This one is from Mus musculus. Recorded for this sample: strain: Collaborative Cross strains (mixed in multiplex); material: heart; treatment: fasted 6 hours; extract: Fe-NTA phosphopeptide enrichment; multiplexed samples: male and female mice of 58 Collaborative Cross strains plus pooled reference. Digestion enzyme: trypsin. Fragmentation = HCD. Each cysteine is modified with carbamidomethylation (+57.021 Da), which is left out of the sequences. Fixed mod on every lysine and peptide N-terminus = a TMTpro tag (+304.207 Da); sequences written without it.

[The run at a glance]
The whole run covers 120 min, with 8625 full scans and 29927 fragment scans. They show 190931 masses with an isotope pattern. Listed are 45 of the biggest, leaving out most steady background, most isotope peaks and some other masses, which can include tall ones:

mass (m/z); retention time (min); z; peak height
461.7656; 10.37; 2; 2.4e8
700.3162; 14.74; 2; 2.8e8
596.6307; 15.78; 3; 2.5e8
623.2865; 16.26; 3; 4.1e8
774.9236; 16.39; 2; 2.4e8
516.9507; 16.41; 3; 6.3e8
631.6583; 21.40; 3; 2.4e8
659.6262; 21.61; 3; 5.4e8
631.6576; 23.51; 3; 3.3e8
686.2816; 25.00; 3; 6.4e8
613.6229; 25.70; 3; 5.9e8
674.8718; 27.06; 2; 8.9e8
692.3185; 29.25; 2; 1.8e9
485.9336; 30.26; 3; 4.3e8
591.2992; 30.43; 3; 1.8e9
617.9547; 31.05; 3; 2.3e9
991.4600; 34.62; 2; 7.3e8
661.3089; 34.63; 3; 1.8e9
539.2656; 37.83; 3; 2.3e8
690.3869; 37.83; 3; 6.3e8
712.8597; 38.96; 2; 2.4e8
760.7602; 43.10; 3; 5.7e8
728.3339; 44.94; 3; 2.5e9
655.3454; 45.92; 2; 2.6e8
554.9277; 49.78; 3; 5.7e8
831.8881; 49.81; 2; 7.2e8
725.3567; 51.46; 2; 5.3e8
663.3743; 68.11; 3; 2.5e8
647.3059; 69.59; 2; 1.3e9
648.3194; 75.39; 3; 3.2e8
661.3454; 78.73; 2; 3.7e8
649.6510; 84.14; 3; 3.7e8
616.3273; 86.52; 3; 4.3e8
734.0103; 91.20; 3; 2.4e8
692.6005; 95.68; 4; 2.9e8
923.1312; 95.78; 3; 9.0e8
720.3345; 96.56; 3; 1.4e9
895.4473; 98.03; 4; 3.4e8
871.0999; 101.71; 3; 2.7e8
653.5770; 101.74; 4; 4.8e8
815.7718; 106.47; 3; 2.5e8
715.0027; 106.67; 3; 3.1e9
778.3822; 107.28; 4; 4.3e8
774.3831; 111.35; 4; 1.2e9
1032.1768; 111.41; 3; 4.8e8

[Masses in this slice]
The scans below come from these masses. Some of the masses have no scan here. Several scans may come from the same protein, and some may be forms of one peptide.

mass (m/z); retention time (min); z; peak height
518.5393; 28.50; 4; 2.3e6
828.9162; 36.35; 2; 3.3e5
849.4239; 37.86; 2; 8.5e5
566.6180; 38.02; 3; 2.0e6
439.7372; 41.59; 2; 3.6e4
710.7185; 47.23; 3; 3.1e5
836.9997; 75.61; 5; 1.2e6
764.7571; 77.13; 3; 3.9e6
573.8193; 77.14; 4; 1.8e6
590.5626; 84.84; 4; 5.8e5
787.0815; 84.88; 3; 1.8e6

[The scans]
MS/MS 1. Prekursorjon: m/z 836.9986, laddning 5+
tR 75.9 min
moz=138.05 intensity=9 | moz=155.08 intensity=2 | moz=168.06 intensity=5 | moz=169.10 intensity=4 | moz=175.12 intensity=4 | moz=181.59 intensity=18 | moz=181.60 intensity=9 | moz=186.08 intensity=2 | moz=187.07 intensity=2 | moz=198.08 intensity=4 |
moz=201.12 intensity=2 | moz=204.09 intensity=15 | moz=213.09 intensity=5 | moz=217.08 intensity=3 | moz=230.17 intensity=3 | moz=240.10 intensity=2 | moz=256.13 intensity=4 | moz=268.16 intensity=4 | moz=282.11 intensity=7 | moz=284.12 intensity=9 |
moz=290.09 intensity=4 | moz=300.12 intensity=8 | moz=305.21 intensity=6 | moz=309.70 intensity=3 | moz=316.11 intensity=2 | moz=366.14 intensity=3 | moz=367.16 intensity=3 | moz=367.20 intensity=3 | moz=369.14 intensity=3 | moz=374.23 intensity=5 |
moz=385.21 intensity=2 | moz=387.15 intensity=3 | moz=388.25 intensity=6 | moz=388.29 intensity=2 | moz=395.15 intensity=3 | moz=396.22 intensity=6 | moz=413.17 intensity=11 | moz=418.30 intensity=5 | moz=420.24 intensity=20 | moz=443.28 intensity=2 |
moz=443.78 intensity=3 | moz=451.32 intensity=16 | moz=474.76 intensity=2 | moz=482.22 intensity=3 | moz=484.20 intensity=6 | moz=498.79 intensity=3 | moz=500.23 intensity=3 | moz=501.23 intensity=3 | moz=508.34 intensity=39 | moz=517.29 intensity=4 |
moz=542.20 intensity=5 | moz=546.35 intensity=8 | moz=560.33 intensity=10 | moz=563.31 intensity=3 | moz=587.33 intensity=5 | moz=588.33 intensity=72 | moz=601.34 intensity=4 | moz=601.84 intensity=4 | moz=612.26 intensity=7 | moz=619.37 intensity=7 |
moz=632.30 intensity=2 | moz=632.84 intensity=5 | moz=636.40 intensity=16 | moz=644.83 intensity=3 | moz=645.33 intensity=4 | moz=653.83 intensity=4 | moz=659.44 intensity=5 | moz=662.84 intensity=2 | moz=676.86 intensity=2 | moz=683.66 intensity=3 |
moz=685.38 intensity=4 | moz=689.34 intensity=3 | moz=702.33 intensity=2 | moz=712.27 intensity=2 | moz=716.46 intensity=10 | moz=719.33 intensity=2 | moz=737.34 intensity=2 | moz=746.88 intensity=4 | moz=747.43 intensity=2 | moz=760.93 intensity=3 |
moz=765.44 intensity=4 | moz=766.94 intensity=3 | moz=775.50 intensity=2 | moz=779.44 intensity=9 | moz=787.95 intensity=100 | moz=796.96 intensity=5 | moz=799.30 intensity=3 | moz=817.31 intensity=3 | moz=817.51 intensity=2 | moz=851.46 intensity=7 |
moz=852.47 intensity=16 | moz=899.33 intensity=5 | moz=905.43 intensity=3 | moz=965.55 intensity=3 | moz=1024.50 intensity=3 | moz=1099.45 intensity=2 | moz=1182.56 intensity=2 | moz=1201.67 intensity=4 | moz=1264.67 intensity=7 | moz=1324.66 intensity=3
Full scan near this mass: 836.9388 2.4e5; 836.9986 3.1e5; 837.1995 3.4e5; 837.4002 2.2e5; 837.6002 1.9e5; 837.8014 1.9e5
What it could be:
1. DPAPPS[Phospho]PTSTSPAVQPGEEAQGDDLSPDSLSEQGK at M+1, 75%
2. DPAPPSPTSTS[Phospho]PAVQPGEEAQGDDLSPDSLSEQGK at M+1, 5%
The site of the modification is ambiguous.
Explained peaks under the best match: 588.33 -> b3, 508.34 -> y2, 420.24 -> b1, 852.47 -> y5, 451.32 -> y1, 636.40 -> y3, 413.17 -> internal-PGEE, 560.33 -> a3, 284.12 -> internal-PGE, 300.12 -> internal-SPD, 282.11 -> internal-SPD-H2O, 851.46 -> b6-H3PO4, 619.37 -> y3-NH3, 1264.67 -> y9, 612.26 -> internal-PGEEAQ, 396.22 -> internal-PAVQ, 484.20 -> internal-PGEEA, 305.21 -> intact tag, 632.84 -> y9^2, 517.29 -> b2, 685.38 -> b4, 268.16 -> internal-PAV, 765.44 -> y4, 256.13 -> internal-SPA, 1324.66 -> b11-H3PO4, 500.23 -> internal-PDSLS, 387.15 -> internal-GEEA, 965.55 -> y6, 719.33 -> y32^5, 316.11 -> internal-GEE, 747.43 -> y4-H2O

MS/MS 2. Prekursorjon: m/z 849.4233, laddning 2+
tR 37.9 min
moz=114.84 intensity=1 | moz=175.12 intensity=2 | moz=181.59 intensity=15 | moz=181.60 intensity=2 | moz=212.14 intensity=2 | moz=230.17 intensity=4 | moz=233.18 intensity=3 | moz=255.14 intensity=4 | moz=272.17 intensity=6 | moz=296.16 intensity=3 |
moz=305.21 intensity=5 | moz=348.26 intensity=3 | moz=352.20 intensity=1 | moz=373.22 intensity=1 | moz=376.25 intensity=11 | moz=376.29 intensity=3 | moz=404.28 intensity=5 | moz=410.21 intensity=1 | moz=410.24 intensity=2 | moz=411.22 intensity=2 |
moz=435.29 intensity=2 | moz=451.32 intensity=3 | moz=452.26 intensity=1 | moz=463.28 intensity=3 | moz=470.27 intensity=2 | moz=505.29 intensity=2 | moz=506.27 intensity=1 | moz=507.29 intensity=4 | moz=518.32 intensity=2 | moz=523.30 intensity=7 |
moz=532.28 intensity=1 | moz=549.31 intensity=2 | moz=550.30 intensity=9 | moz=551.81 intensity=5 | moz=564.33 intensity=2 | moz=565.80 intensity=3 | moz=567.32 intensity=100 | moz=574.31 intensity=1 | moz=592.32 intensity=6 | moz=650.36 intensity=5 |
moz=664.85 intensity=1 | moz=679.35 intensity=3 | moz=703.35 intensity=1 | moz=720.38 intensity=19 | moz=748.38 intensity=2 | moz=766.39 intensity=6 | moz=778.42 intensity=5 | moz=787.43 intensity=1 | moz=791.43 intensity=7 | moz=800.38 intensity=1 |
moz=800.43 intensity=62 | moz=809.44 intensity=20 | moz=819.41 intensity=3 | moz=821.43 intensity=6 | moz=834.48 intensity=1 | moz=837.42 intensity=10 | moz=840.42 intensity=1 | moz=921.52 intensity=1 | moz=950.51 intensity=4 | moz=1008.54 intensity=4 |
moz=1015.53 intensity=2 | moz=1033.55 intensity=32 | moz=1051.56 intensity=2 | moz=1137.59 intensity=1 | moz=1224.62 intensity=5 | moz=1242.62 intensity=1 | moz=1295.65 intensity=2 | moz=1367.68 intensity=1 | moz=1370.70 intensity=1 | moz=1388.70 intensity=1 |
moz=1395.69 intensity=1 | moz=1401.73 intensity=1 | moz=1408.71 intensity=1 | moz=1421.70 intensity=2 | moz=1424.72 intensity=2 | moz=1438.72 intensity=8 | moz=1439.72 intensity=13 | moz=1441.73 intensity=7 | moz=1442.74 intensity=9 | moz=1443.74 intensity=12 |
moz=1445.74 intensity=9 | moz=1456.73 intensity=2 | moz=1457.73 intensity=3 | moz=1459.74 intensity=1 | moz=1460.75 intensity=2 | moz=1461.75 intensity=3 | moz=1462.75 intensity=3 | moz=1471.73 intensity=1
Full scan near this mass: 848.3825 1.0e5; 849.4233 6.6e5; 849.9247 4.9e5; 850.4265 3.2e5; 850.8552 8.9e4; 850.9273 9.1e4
What it could be:
1. ASESSALT[Phospho]PPTPR, 99%
Explained peaks: 567.32 -> y5, 800.43 -> prec-H3PO4^2, 1033.55 -> b8-H3PO4, 376.25 -> b1, 837.42 -> b6, 550.30 -> y5-NH3, 766.39 -> b5, 272.17 -> y2, 592.32 -> b3, 650.36 -> y6-H3PO4, 305.21 -> intact tag, 1224.62 -> y12-H3PO4, 255.14 -> y2-NH3, 950.51 -> b7, 1008.54 -> y10-H3PO4, 679.35 -> b4, 819.41 -> b6-H2O, 296.16 -> internal-PPT, 348.26 -> a1, 463.28 -> b2, 549.31 -> y5-H2O, 470.27 -> y4, 175.12 -> y1, 435.29 -> a2, 748.38 -> b5-H2O, 564.33 -> a3, 834.48 -> y8-H3PO4, 1137.59 -> y11-H3PO4, 574.31 -> b3-H2O, 373.22 -> y3, 840.42 -> prec-H2O^2, 921.52 -> y9-H3PO4, 452.26 -> y4-H2O

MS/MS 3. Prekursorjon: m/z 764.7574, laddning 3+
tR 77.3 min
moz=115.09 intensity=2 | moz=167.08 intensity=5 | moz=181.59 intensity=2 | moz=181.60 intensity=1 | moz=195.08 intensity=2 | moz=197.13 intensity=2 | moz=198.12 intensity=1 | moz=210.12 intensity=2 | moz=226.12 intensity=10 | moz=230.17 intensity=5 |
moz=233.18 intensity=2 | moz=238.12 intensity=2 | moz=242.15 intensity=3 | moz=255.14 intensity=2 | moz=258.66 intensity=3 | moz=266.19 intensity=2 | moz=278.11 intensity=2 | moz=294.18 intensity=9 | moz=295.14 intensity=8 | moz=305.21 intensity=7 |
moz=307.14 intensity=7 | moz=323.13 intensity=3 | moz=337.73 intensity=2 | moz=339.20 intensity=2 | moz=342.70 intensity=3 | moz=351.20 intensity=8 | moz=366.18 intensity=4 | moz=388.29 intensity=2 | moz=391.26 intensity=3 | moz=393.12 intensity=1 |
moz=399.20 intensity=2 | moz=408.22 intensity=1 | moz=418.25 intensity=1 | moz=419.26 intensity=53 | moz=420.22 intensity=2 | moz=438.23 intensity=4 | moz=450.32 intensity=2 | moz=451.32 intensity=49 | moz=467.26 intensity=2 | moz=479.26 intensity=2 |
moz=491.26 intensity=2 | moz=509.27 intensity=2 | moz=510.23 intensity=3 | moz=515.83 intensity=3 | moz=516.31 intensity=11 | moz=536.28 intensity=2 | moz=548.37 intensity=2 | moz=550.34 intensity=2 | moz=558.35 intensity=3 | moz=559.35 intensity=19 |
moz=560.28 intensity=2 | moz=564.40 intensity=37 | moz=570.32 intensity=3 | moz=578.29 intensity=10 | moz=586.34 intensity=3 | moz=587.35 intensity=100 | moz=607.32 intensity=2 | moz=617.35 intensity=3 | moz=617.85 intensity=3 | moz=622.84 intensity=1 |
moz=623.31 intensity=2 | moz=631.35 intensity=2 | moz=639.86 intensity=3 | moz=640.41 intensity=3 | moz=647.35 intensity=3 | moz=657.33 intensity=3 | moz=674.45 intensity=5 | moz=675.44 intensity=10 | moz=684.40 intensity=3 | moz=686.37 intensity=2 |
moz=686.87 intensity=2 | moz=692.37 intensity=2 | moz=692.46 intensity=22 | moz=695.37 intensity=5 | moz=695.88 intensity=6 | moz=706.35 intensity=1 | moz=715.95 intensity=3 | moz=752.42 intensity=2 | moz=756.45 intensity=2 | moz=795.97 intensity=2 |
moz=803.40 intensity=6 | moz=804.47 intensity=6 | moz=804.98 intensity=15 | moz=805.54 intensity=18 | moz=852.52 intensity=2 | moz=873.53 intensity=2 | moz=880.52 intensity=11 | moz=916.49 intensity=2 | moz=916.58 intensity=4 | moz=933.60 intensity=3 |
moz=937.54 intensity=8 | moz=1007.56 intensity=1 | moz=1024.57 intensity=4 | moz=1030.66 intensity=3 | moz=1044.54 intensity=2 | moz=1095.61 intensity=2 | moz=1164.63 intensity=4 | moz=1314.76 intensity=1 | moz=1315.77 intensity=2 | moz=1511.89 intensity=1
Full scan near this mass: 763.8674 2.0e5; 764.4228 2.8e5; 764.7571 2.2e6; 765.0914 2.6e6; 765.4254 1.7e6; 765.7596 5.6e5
What it could be:
1. NPAPPVGSAS[Phospho]PQLQIK, 99%
Explained peaks: 587.35 -> b3, 419.26 -> b1, 451.32 -> y1, 564.40 -> y2, 692.46 -> y3, 559.35 -> a3, 805.54 -> y4, 880.52 -> b6, 516.31 -> b2, 675.44 -> y3-NH3, 226.12 -> internal-PQ, 294.18 -> internal-PPV, 351.20 -> internal-PPVG, 937.54 -> b7, 305.21 -> intact tag, 804.47 -> y13-H3PO4^2, 674.45 -> y3-H2O, 1164.63 -> b10-H3PO4, 1024.57 -> b8, 438.23 -> internal-PPVGS, 916.58 -> y5-NH3, 391.26 -> a1, 933.60 -> y5, 515.83 -> y6^2, 684.40 -> b4, 242.15 -> internal-QL, 1030.66 -> y6, 570.32 -> b3-NH3, 339.20 -> internal-PQL, 852.52 -> a6, 467.26 -> internal-PQLQ, 509.27 -> internal-PPVGSA, 197.13 -> internal-PV, 1095.61 -> b9, 550.34 -> y7-H3PO4^2, 393.12 -> internal-S[Phospho]PQ, 198.12 -> internal-PQ-CO, 1314.76 -> y10-H3PO4

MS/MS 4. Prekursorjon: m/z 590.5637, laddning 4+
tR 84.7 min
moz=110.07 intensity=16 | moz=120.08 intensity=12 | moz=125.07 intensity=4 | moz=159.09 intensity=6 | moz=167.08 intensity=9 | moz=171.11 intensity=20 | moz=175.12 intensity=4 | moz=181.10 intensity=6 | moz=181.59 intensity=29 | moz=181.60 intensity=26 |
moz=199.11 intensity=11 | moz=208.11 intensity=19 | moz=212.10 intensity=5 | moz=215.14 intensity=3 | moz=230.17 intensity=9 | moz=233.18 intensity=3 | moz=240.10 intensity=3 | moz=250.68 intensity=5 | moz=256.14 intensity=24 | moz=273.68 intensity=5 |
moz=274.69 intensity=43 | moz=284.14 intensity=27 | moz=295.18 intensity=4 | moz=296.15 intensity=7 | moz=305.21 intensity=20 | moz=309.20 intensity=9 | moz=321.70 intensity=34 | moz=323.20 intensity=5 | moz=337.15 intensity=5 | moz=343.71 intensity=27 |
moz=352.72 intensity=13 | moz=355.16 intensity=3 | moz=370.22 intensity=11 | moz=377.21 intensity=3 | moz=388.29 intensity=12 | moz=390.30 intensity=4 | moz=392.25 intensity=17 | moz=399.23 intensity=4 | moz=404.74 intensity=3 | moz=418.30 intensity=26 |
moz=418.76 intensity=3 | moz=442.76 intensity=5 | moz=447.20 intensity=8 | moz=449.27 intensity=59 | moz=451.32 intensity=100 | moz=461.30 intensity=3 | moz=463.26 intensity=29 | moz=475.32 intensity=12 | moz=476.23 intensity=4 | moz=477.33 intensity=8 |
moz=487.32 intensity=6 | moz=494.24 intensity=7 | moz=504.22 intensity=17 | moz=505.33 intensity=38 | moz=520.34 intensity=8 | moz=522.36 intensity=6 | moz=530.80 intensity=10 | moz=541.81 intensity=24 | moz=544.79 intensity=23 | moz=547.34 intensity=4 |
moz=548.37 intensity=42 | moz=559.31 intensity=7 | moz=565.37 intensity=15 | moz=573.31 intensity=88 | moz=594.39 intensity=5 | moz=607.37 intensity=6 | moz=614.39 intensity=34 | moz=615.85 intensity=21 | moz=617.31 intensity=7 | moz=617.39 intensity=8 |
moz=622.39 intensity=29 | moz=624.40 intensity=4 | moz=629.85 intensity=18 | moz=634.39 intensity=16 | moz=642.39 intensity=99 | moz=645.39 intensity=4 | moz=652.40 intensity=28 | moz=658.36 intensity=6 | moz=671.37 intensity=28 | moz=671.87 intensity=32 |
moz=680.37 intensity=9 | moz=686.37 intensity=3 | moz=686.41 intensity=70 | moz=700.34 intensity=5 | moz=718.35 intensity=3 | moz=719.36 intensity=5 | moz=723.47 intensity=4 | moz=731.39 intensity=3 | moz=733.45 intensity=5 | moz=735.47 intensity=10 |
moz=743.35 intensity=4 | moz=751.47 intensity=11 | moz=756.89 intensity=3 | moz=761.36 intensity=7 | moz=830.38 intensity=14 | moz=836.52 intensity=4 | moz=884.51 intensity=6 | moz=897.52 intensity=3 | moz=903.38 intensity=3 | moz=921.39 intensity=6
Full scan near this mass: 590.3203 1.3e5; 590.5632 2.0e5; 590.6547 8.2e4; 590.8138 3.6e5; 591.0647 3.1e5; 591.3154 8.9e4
What it could be:
1. SLHPWYGITPTSS[Phospho]PK, 98%
Explained peaks: 451.32 -> y1, 642.39 -> b3, 573.31 -> b7^2, 274.69 -> y2^2, 548.37 -> y2, 505.33 -> b2, 614.39 -> a3, 321.70 -> b3^2, 671.87 -> b9-H2O^2 iso1, 463.26 -> b5^2, 671.37 -> b9-H2O^2, 284.14 -> internal-PW, 256.14 -> internal-PW-CO, 544.79 -> b6^2, 171.11 -> internal-GI, 305.21 -> intact tag, 629.85 -> b8^2, 392.25 -> b1, 504.22 -> internal-PWYG, 110.07 -> Imm-H, 352.72 -> y4-H3PO4^2, 199.11 -> internal-TP, 370.22 -> b4^2, 680.37 -> b9^2, 309.20 -> y3-H3PO4^2, 477.33 -> a2, 447.20 -> internal-PWY, 617.39 -> y3-H3PO4, 617.31 -> internal-PWYGI, 487.32 -> b2-H2O, 181.10 -> internal-TP-H2O, 159.09 -> Imm-W, 718.35 -> internal-PWYGIT, 215.14 -> internal-IT

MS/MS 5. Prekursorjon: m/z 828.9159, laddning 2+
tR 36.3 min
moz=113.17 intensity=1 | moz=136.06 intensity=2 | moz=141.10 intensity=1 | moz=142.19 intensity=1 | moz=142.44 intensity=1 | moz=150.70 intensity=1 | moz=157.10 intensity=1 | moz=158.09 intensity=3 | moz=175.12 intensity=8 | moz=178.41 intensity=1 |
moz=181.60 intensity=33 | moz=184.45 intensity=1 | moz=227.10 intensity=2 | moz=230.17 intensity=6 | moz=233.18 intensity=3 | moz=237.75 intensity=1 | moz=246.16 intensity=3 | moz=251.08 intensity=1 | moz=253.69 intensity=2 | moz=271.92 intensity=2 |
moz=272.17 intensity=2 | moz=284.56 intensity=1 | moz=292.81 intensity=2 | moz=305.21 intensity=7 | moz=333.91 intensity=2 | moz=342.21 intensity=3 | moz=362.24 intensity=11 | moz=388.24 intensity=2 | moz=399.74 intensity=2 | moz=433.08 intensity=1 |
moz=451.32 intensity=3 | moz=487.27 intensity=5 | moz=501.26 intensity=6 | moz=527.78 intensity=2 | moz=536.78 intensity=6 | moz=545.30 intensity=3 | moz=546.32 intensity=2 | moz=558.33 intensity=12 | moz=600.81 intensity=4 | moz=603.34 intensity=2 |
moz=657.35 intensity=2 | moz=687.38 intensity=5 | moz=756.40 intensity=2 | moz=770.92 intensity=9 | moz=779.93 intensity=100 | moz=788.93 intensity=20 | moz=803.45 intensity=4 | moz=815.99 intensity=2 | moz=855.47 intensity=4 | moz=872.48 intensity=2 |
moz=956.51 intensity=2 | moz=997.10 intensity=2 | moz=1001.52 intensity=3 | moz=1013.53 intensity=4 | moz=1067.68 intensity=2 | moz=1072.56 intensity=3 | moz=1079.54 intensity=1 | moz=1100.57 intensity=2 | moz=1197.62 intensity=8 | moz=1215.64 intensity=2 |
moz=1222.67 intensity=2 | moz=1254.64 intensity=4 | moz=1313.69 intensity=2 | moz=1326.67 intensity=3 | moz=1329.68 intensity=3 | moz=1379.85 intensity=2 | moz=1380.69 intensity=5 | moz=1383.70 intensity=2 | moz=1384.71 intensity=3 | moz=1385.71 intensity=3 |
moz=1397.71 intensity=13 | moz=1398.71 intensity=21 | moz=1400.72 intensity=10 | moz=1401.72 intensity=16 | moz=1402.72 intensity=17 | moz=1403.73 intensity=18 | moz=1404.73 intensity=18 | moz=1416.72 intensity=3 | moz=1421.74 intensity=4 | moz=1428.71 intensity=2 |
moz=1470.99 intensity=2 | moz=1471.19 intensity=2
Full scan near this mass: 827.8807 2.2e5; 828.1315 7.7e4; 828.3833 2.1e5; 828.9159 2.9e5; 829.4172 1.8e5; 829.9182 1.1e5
What it could be:
1. GPSGTVS[Phospho]EAQLAR, 99%
Explained peaks: 779.93 -> prec-H3PO4^2, 558.33 -> y5, 362.24 -> b1, 1197.62 -> y12-H3PO4, 175.12 -> y1, 305.21 -> intact tag, 687.38 -> y6, 1013.53 -> y10-H3PO4, 803.45 -> b6, 855.47 -> y8-H3PO4, 1072.56 -> b9-H3PO4, 1001.52 -> b8-H3PO4, 246.16 -> y2, 342.21 -> y3-NH3, 158.09 -> y1-NH3, 603.34 -> b4, 546.32 -> b3, 956.51 -> y9-H3PO4, 872.48 -> b7-H3PO4, 756.40 -> y7-H3PO4, 1313.69 -> b11-H3PO4, 1100.57 -> y11-H3PO4

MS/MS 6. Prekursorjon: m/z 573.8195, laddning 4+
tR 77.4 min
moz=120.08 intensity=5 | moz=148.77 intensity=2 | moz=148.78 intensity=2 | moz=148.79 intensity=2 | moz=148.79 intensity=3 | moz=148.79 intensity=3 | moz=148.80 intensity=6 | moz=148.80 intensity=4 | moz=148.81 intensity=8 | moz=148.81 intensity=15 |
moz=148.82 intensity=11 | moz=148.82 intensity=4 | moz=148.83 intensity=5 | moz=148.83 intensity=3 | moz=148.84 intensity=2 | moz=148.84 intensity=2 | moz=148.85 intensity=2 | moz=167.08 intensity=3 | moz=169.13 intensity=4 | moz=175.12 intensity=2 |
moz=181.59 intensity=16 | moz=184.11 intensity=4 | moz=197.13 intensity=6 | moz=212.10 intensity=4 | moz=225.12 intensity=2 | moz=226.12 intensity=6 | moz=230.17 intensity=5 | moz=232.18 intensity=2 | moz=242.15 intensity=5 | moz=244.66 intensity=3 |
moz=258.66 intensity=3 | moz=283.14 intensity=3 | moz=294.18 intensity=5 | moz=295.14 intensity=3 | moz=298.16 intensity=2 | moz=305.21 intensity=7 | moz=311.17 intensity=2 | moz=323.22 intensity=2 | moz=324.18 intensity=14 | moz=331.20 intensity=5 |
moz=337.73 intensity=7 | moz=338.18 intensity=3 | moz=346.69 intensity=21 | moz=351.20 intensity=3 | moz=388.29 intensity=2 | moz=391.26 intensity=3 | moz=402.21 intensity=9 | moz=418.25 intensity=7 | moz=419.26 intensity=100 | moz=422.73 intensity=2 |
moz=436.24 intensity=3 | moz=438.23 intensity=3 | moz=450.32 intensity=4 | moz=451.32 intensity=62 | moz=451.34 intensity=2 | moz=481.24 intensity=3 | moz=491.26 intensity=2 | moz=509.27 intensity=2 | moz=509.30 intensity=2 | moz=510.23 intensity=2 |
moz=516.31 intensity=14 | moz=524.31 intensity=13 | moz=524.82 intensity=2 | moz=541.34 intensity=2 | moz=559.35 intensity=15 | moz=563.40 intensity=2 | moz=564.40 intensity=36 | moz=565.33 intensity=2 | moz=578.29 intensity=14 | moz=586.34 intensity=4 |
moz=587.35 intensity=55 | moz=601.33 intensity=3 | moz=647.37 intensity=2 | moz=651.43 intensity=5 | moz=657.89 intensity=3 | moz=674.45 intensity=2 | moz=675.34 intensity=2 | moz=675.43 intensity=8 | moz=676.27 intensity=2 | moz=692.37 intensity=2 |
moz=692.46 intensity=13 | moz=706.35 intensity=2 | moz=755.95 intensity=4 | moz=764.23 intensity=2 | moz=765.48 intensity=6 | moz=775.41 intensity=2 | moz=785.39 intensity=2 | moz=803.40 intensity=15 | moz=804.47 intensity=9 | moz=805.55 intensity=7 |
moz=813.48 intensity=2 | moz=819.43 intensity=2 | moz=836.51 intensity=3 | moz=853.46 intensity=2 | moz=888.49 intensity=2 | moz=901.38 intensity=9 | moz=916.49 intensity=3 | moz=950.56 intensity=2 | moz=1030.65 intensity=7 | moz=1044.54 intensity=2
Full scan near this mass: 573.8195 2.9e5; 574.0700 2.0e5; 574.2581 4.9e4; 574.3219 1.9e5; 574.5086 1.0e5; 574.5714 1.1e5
The same neutral mass as scan 3, in a different charge state and at about the same time. Shared peaks include scan 3's b1, b2, b3, y1, y2, y3, y4 and y6.
What it could be:
1. NPAPPVGSAS[Phospho]PQLQIK, 55%
2. NPAPPVGS[Phospho]ASPQLQIK, 45%
The site of the modification is ambiguous.
Explained peaks under the best match: 419.26 -> b1, 451.32 -> y1, 587.35 -> b3, 564.40 -> y2, 559.35 -> a3, 516.31 -> b2, 692.46 -> y3, 804.47 -> y13-H3PO4^2, 675.43 -> y3-NH3, 805.55 -> y4, 1030.65 -> y6, 305.21 -> intact tag, 226.12 -> internal-PQ, 197.13 -> internal-PV, 294.18 -> internal-PPV, 242.15 -> internal-QL, 755.95 -> y12-H3PO4^2, 169.13 -> internal-PV-CO, 438.23 -> internal-PPVGS, 391.26 -> a1, 657.89 -> y10-H3PO4^2, 351.20 -> internal-PPVG, 853.46 -> y13^2, 509.27 -> internal-PPVGSA, 674.45 -> y3-H2O

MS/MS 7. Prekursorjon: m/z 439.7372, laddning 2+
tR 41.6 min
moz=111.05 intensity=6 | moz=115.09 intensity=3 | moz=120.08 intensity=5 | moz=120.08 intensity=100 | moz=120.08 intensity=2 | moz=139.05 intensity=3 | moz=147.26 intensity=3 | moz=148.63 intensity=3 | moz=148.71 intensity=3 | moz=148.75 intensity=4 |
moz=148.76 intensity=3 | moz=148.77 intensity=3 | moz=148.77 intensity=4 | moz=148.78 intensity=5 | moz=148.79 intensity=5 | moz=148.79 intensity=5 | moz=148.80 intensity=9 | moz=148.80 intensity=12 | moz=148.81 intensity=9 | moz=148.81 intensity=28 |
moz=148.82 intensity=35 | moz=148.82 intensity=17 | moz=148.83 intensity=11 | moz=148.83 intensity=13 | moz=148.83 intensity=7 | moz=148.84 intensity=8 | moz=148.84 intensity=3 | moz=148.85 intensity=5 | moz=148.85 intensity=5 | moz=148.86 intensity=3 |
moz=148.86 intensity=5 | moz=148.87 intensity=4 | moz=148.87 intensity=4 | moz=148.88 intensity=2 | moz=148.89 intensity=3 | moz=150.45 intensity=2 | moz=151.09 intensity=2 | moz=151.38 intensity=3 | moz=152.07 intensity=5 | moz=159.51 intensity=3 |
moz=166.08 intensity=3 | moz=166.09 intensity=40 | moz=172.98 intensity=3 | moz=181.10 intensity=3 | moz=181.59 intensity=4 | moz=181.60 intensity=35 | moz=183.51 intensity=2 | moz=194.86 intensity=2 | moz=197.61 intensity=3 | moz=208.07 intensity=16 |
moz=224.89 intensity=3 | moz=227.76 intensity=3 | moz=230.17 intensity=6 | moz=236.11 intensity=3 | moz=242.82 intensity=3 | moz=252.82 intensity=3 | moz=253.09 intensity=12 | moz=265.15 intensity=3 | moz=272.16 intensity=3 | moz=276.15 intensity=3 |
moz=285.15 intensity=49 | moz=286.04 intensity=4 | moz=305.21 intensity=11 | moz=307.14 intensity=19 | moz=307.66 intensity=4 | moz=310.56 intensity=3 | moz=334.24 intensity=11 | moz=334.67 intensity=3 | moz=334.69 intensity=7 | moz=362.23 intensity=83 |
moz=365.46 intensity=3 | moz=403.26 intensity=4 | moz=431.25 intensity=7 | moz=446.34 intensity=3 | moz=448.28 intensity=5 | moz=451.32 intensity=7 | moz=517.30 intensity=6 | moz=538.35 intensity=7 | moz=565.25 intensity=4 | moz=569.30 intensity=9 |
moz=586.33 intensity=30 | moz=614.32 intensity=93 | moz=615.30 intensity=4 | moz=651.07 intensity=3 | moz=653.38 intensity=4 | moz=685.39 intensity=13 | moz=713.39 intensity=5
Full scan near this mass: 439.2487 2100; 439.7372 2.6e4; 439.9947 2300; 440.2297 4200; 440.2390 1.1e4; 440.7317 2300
What it could be: unknown

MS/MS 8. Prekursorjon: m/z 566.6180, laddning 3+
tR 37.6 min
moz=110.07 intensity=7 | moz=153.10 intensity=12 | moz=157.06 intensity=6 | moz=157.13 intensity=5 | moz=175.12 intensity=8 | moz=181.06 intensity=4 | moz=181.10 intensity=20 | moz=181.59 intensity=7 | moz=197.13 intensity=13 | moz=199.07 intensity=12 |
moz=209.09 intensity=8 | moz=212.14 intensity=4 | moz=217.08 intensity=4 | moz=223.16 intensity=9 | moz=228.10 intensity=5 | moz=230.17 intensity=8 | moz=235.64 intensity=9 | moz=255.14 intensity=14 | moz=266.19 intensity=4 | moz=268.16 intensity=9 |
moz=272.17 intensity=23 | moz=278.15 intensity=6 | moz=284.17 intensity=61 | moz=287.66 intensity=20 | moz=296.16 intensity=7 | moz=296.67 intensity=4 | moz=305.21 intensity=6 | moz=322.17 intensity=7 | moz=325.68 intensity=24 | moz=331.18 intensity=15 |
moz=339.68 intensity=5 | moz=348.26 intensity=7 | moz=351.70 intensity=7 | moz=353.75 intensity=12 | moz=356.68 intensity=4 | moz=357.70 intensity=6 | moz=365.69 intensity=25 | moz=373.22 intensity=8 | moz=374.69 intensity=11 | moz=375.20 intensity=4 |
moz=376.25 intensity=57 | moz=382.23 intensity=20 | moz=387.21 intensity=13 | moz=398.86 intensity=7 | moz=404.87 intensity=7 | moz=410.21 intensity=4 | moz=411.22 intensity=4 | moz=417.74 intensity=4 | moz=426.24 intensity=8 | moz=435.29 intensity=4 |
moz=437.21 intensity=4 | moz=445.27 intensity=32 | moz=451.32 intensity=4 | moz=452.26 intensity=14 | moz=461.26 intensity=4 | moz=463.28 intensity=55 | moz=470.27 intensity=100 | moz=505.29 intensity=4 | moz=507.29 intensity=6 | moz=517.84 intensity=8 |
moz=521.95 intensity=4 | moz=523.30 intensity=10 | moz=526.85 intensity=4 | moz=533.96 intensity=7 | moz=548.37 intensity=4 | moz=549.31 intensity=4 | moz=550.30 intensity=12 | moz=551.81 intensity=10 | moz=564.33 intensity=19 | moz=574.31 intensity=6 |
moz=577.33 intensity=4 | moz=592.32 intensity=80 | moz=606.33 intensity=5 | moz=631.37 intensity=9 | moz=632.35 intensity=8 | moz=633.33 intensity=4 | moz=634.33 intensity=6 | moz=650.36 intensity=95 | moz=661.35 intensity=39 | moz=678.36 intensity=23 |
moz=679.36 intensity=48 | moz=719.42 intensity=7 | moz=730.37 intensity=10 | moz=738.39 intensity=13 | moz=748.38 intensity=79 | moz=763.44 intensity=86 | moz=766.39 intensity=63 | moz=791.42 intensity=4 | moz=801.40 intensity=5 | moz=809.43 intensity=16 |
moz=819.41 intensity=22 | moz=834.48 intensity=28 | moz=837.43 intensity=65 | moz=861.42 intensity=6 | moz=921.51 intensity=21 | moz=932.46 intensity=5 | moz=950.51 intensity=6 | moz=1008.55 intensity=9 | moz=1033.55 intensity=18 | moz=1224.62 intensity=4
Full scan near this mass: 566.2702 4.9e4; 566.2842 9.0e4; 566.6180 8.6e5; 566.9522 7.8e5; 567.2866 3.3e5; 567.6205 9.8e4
Same neutral mass as scan 2, at another charge and at about the same time. Shared peaks include scan 2's b4, b5, b6, b7, y1, y2, y3 and y4.
What it could be:
1. ASESSALT[Phospho]PPTPR, 99%
Explained peaks: 470.27 -> y4, 650.36 -> y6-H3PO4, 763.44 -> y7-H3PO4, 592.32 -> b3, 748.38 -> b5-H2O, 837.43 -> b6, 766.39 -> b5, 284.17 -> y5^2, 376.25 -> b1, 463.28 -> b2, 679.36 -> b4, 661.35 -> b4-H2O, 445.27 -> b2-H2O, 834.48 -> y8-H3PO4, 325.68 -> y6-H3PO4^2, 272.17 -> y2, 819.41 -> b6-H2O, 921.51 -> y9-H3PO4, 382.23 -> y7-H3PO4^2, 564.33 -> a3, 1033.55 -> b8-H3PO4, 809.43 -> a6, 255.14 -> y2-NH3, 452.26 -> y4-H2O, 738.39 -> a5, 550.30 -> y5-NH3, 199.07 -> internal-SE-H2O, 1008.55 -> y10-H3PO4, 235.64 -> y4^2, 373.22 -> y3, 175.12 -> y1, 348.26 -> a1, 296.16 -> internal-PPT, 533.96 -> prec-H3PO4^3, 861.42 -> y7, 278.15 -> internal-PPT-H2O, 950.51 -> b7, 574.31 -> b3-H2O, 305.21 -> intact tag, 932.46 -> y8, 417.74 -> y8-H3PO4^2, 1224.62 -> y12-H3PO4, 217.08 -> internal-SE, 549.31 -> y5-H2O, 461.26 -> y9-H3PO4^2, 435.29 -> a2

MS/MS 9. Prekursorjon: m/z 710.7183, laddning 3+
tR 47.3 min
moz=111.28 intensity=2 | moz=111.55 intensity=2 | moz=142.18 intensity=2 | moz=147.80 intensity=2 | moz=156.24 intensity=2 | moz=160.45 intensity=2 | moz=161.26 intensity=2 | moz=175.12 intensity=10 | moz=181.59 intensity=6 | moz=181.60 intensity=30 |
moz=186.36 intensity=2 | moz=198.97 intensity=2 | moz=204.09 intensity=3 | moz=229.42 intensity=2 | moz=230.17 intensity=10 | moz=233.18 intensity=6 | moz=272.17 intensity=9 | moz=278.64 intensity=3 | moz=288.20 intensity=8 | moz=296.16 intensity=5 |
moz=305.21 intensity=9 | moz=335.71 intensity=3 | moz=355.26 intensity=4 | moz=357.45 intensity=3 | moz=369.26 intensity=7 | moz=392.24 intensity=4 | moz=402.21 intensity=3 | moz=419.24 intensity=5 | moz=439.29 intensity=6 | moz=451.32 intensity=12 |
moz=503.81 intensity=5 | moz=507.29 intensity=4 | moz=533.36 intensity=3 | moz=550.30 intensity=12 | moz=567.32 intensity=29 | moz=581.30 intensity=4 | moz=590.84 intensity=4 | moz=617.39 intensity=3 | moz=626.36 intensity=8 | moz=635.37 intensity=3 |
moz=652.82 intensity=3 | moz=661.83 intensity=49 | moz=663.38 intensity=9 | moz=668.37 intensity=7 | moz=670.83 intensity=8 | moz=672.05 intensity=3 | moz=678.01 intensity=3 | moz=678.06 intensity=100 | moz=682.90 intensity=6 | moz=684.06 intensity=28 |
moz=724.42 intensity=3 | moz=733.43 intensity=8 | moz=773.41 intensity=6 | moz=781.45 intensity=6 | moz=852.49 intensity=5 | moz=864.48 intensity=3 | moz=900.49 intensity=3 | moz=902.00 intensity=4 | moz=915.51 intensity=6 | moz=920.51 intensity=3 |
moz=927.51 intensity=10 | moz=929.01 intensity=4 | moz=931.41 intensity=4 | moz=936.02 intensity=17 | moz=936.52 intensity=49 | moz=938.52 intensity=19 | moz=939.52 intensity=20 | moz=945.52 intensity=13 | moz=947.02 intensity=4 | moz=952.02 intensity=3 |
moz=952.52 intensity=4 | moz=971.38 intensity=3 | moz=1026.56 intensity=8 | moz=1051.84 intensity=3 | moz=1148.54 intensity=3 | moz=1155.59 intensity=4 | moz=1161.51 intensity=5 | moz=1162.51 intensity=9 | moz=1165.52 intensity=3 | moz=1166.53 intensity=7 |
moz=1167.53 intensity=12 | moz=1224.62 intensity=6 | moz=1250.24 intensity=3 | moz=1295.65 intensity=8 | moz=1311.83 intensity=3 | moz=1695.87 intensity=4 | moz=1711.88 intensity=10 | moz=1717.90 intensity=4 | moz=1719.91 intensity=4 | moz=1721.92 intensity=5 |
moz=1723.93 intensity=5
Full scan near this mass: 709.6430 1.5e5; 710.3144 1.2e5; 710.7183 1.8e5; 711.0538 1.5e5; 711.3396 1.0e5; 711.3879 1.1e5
Relative to scan 2, the neutral mass is about 432.30 Da heavier. Recurring here: scan 2's y1, y2 and y5.
What it could be:
1. KAS[Phospho]ESSALTPPTPR, 99%
Explained peaks: 678.06 -> prec-H3PO4^3, 567.32 -> y5, 939.52 -> y9, 550.30 -> y5-NH3, 175.12 -> y1, 305.21 -> intact tag, 272.17 -> y2, 1026.56 -> y10, 1295.65 -> y13-H3PO4, 626.36 -> b7-H3PO4^2, 733.43 -> b9-H3PO4^2, 668.37 -> y6, 369.26 -> b1^2, 773.41 -> b9-H2O^2, 682.90 -> b8-H3PO4^2, 439.29 -> b3-H3PO4^2, 1224.62 -> y12-H3PO4, 781.45 -> y7, 296.16 -> internal-TPP, 852.49 -> y8, 503.81 -> b4-H3PO4^2, 1155.59 -> y11, 590.84 -> b6-H3PO4^2

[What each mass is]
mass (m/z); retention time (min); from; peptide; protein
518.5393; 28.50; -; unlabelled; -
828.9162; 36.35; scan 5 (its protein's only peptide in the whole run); GPSGTVS[Phospho]EAQLAR; Myof (rests on one peptide)
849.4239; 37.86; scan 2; ASESSALT[Phospho]PPTPR; Micall1
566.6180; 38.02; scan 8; ASESSALT[Phospho]PPTPR; Micall1
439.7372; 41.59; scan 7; unlabelled; -
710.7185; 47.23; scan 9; KAS[Phospho]ESSALTPPTPR; Micall1
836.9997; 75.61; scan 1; DPAPPS[Phospho]PTSTSPAVQPGEEAQGDDLSPDSLSEQGK at M+1 (uncertain); Micall1, if the peptide is right
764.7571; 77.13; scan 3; NPAPPVGSAS[Phospho]PQLQIK; Micall1
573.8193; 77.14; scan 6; NPAPPVGSAS[Phospho]PQLQIK (site uncertain); Micall1
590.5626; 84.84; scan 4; SLHPWYGITPTSS[Phospho]PK; Micall1
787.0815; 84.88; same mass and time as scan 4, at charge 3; SLHPWYGITPTSS[Phospho]PK; Micall1

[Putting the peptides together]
- Scans 2, 3, 4, 6, 8 and 9: 4 peptides of MICAL-like protein 1 (Micall1, Q8BGT6). These scans cover residues 303-316, 469-483 and 619-634 of its 870 residues. Scan 1 may belong here too.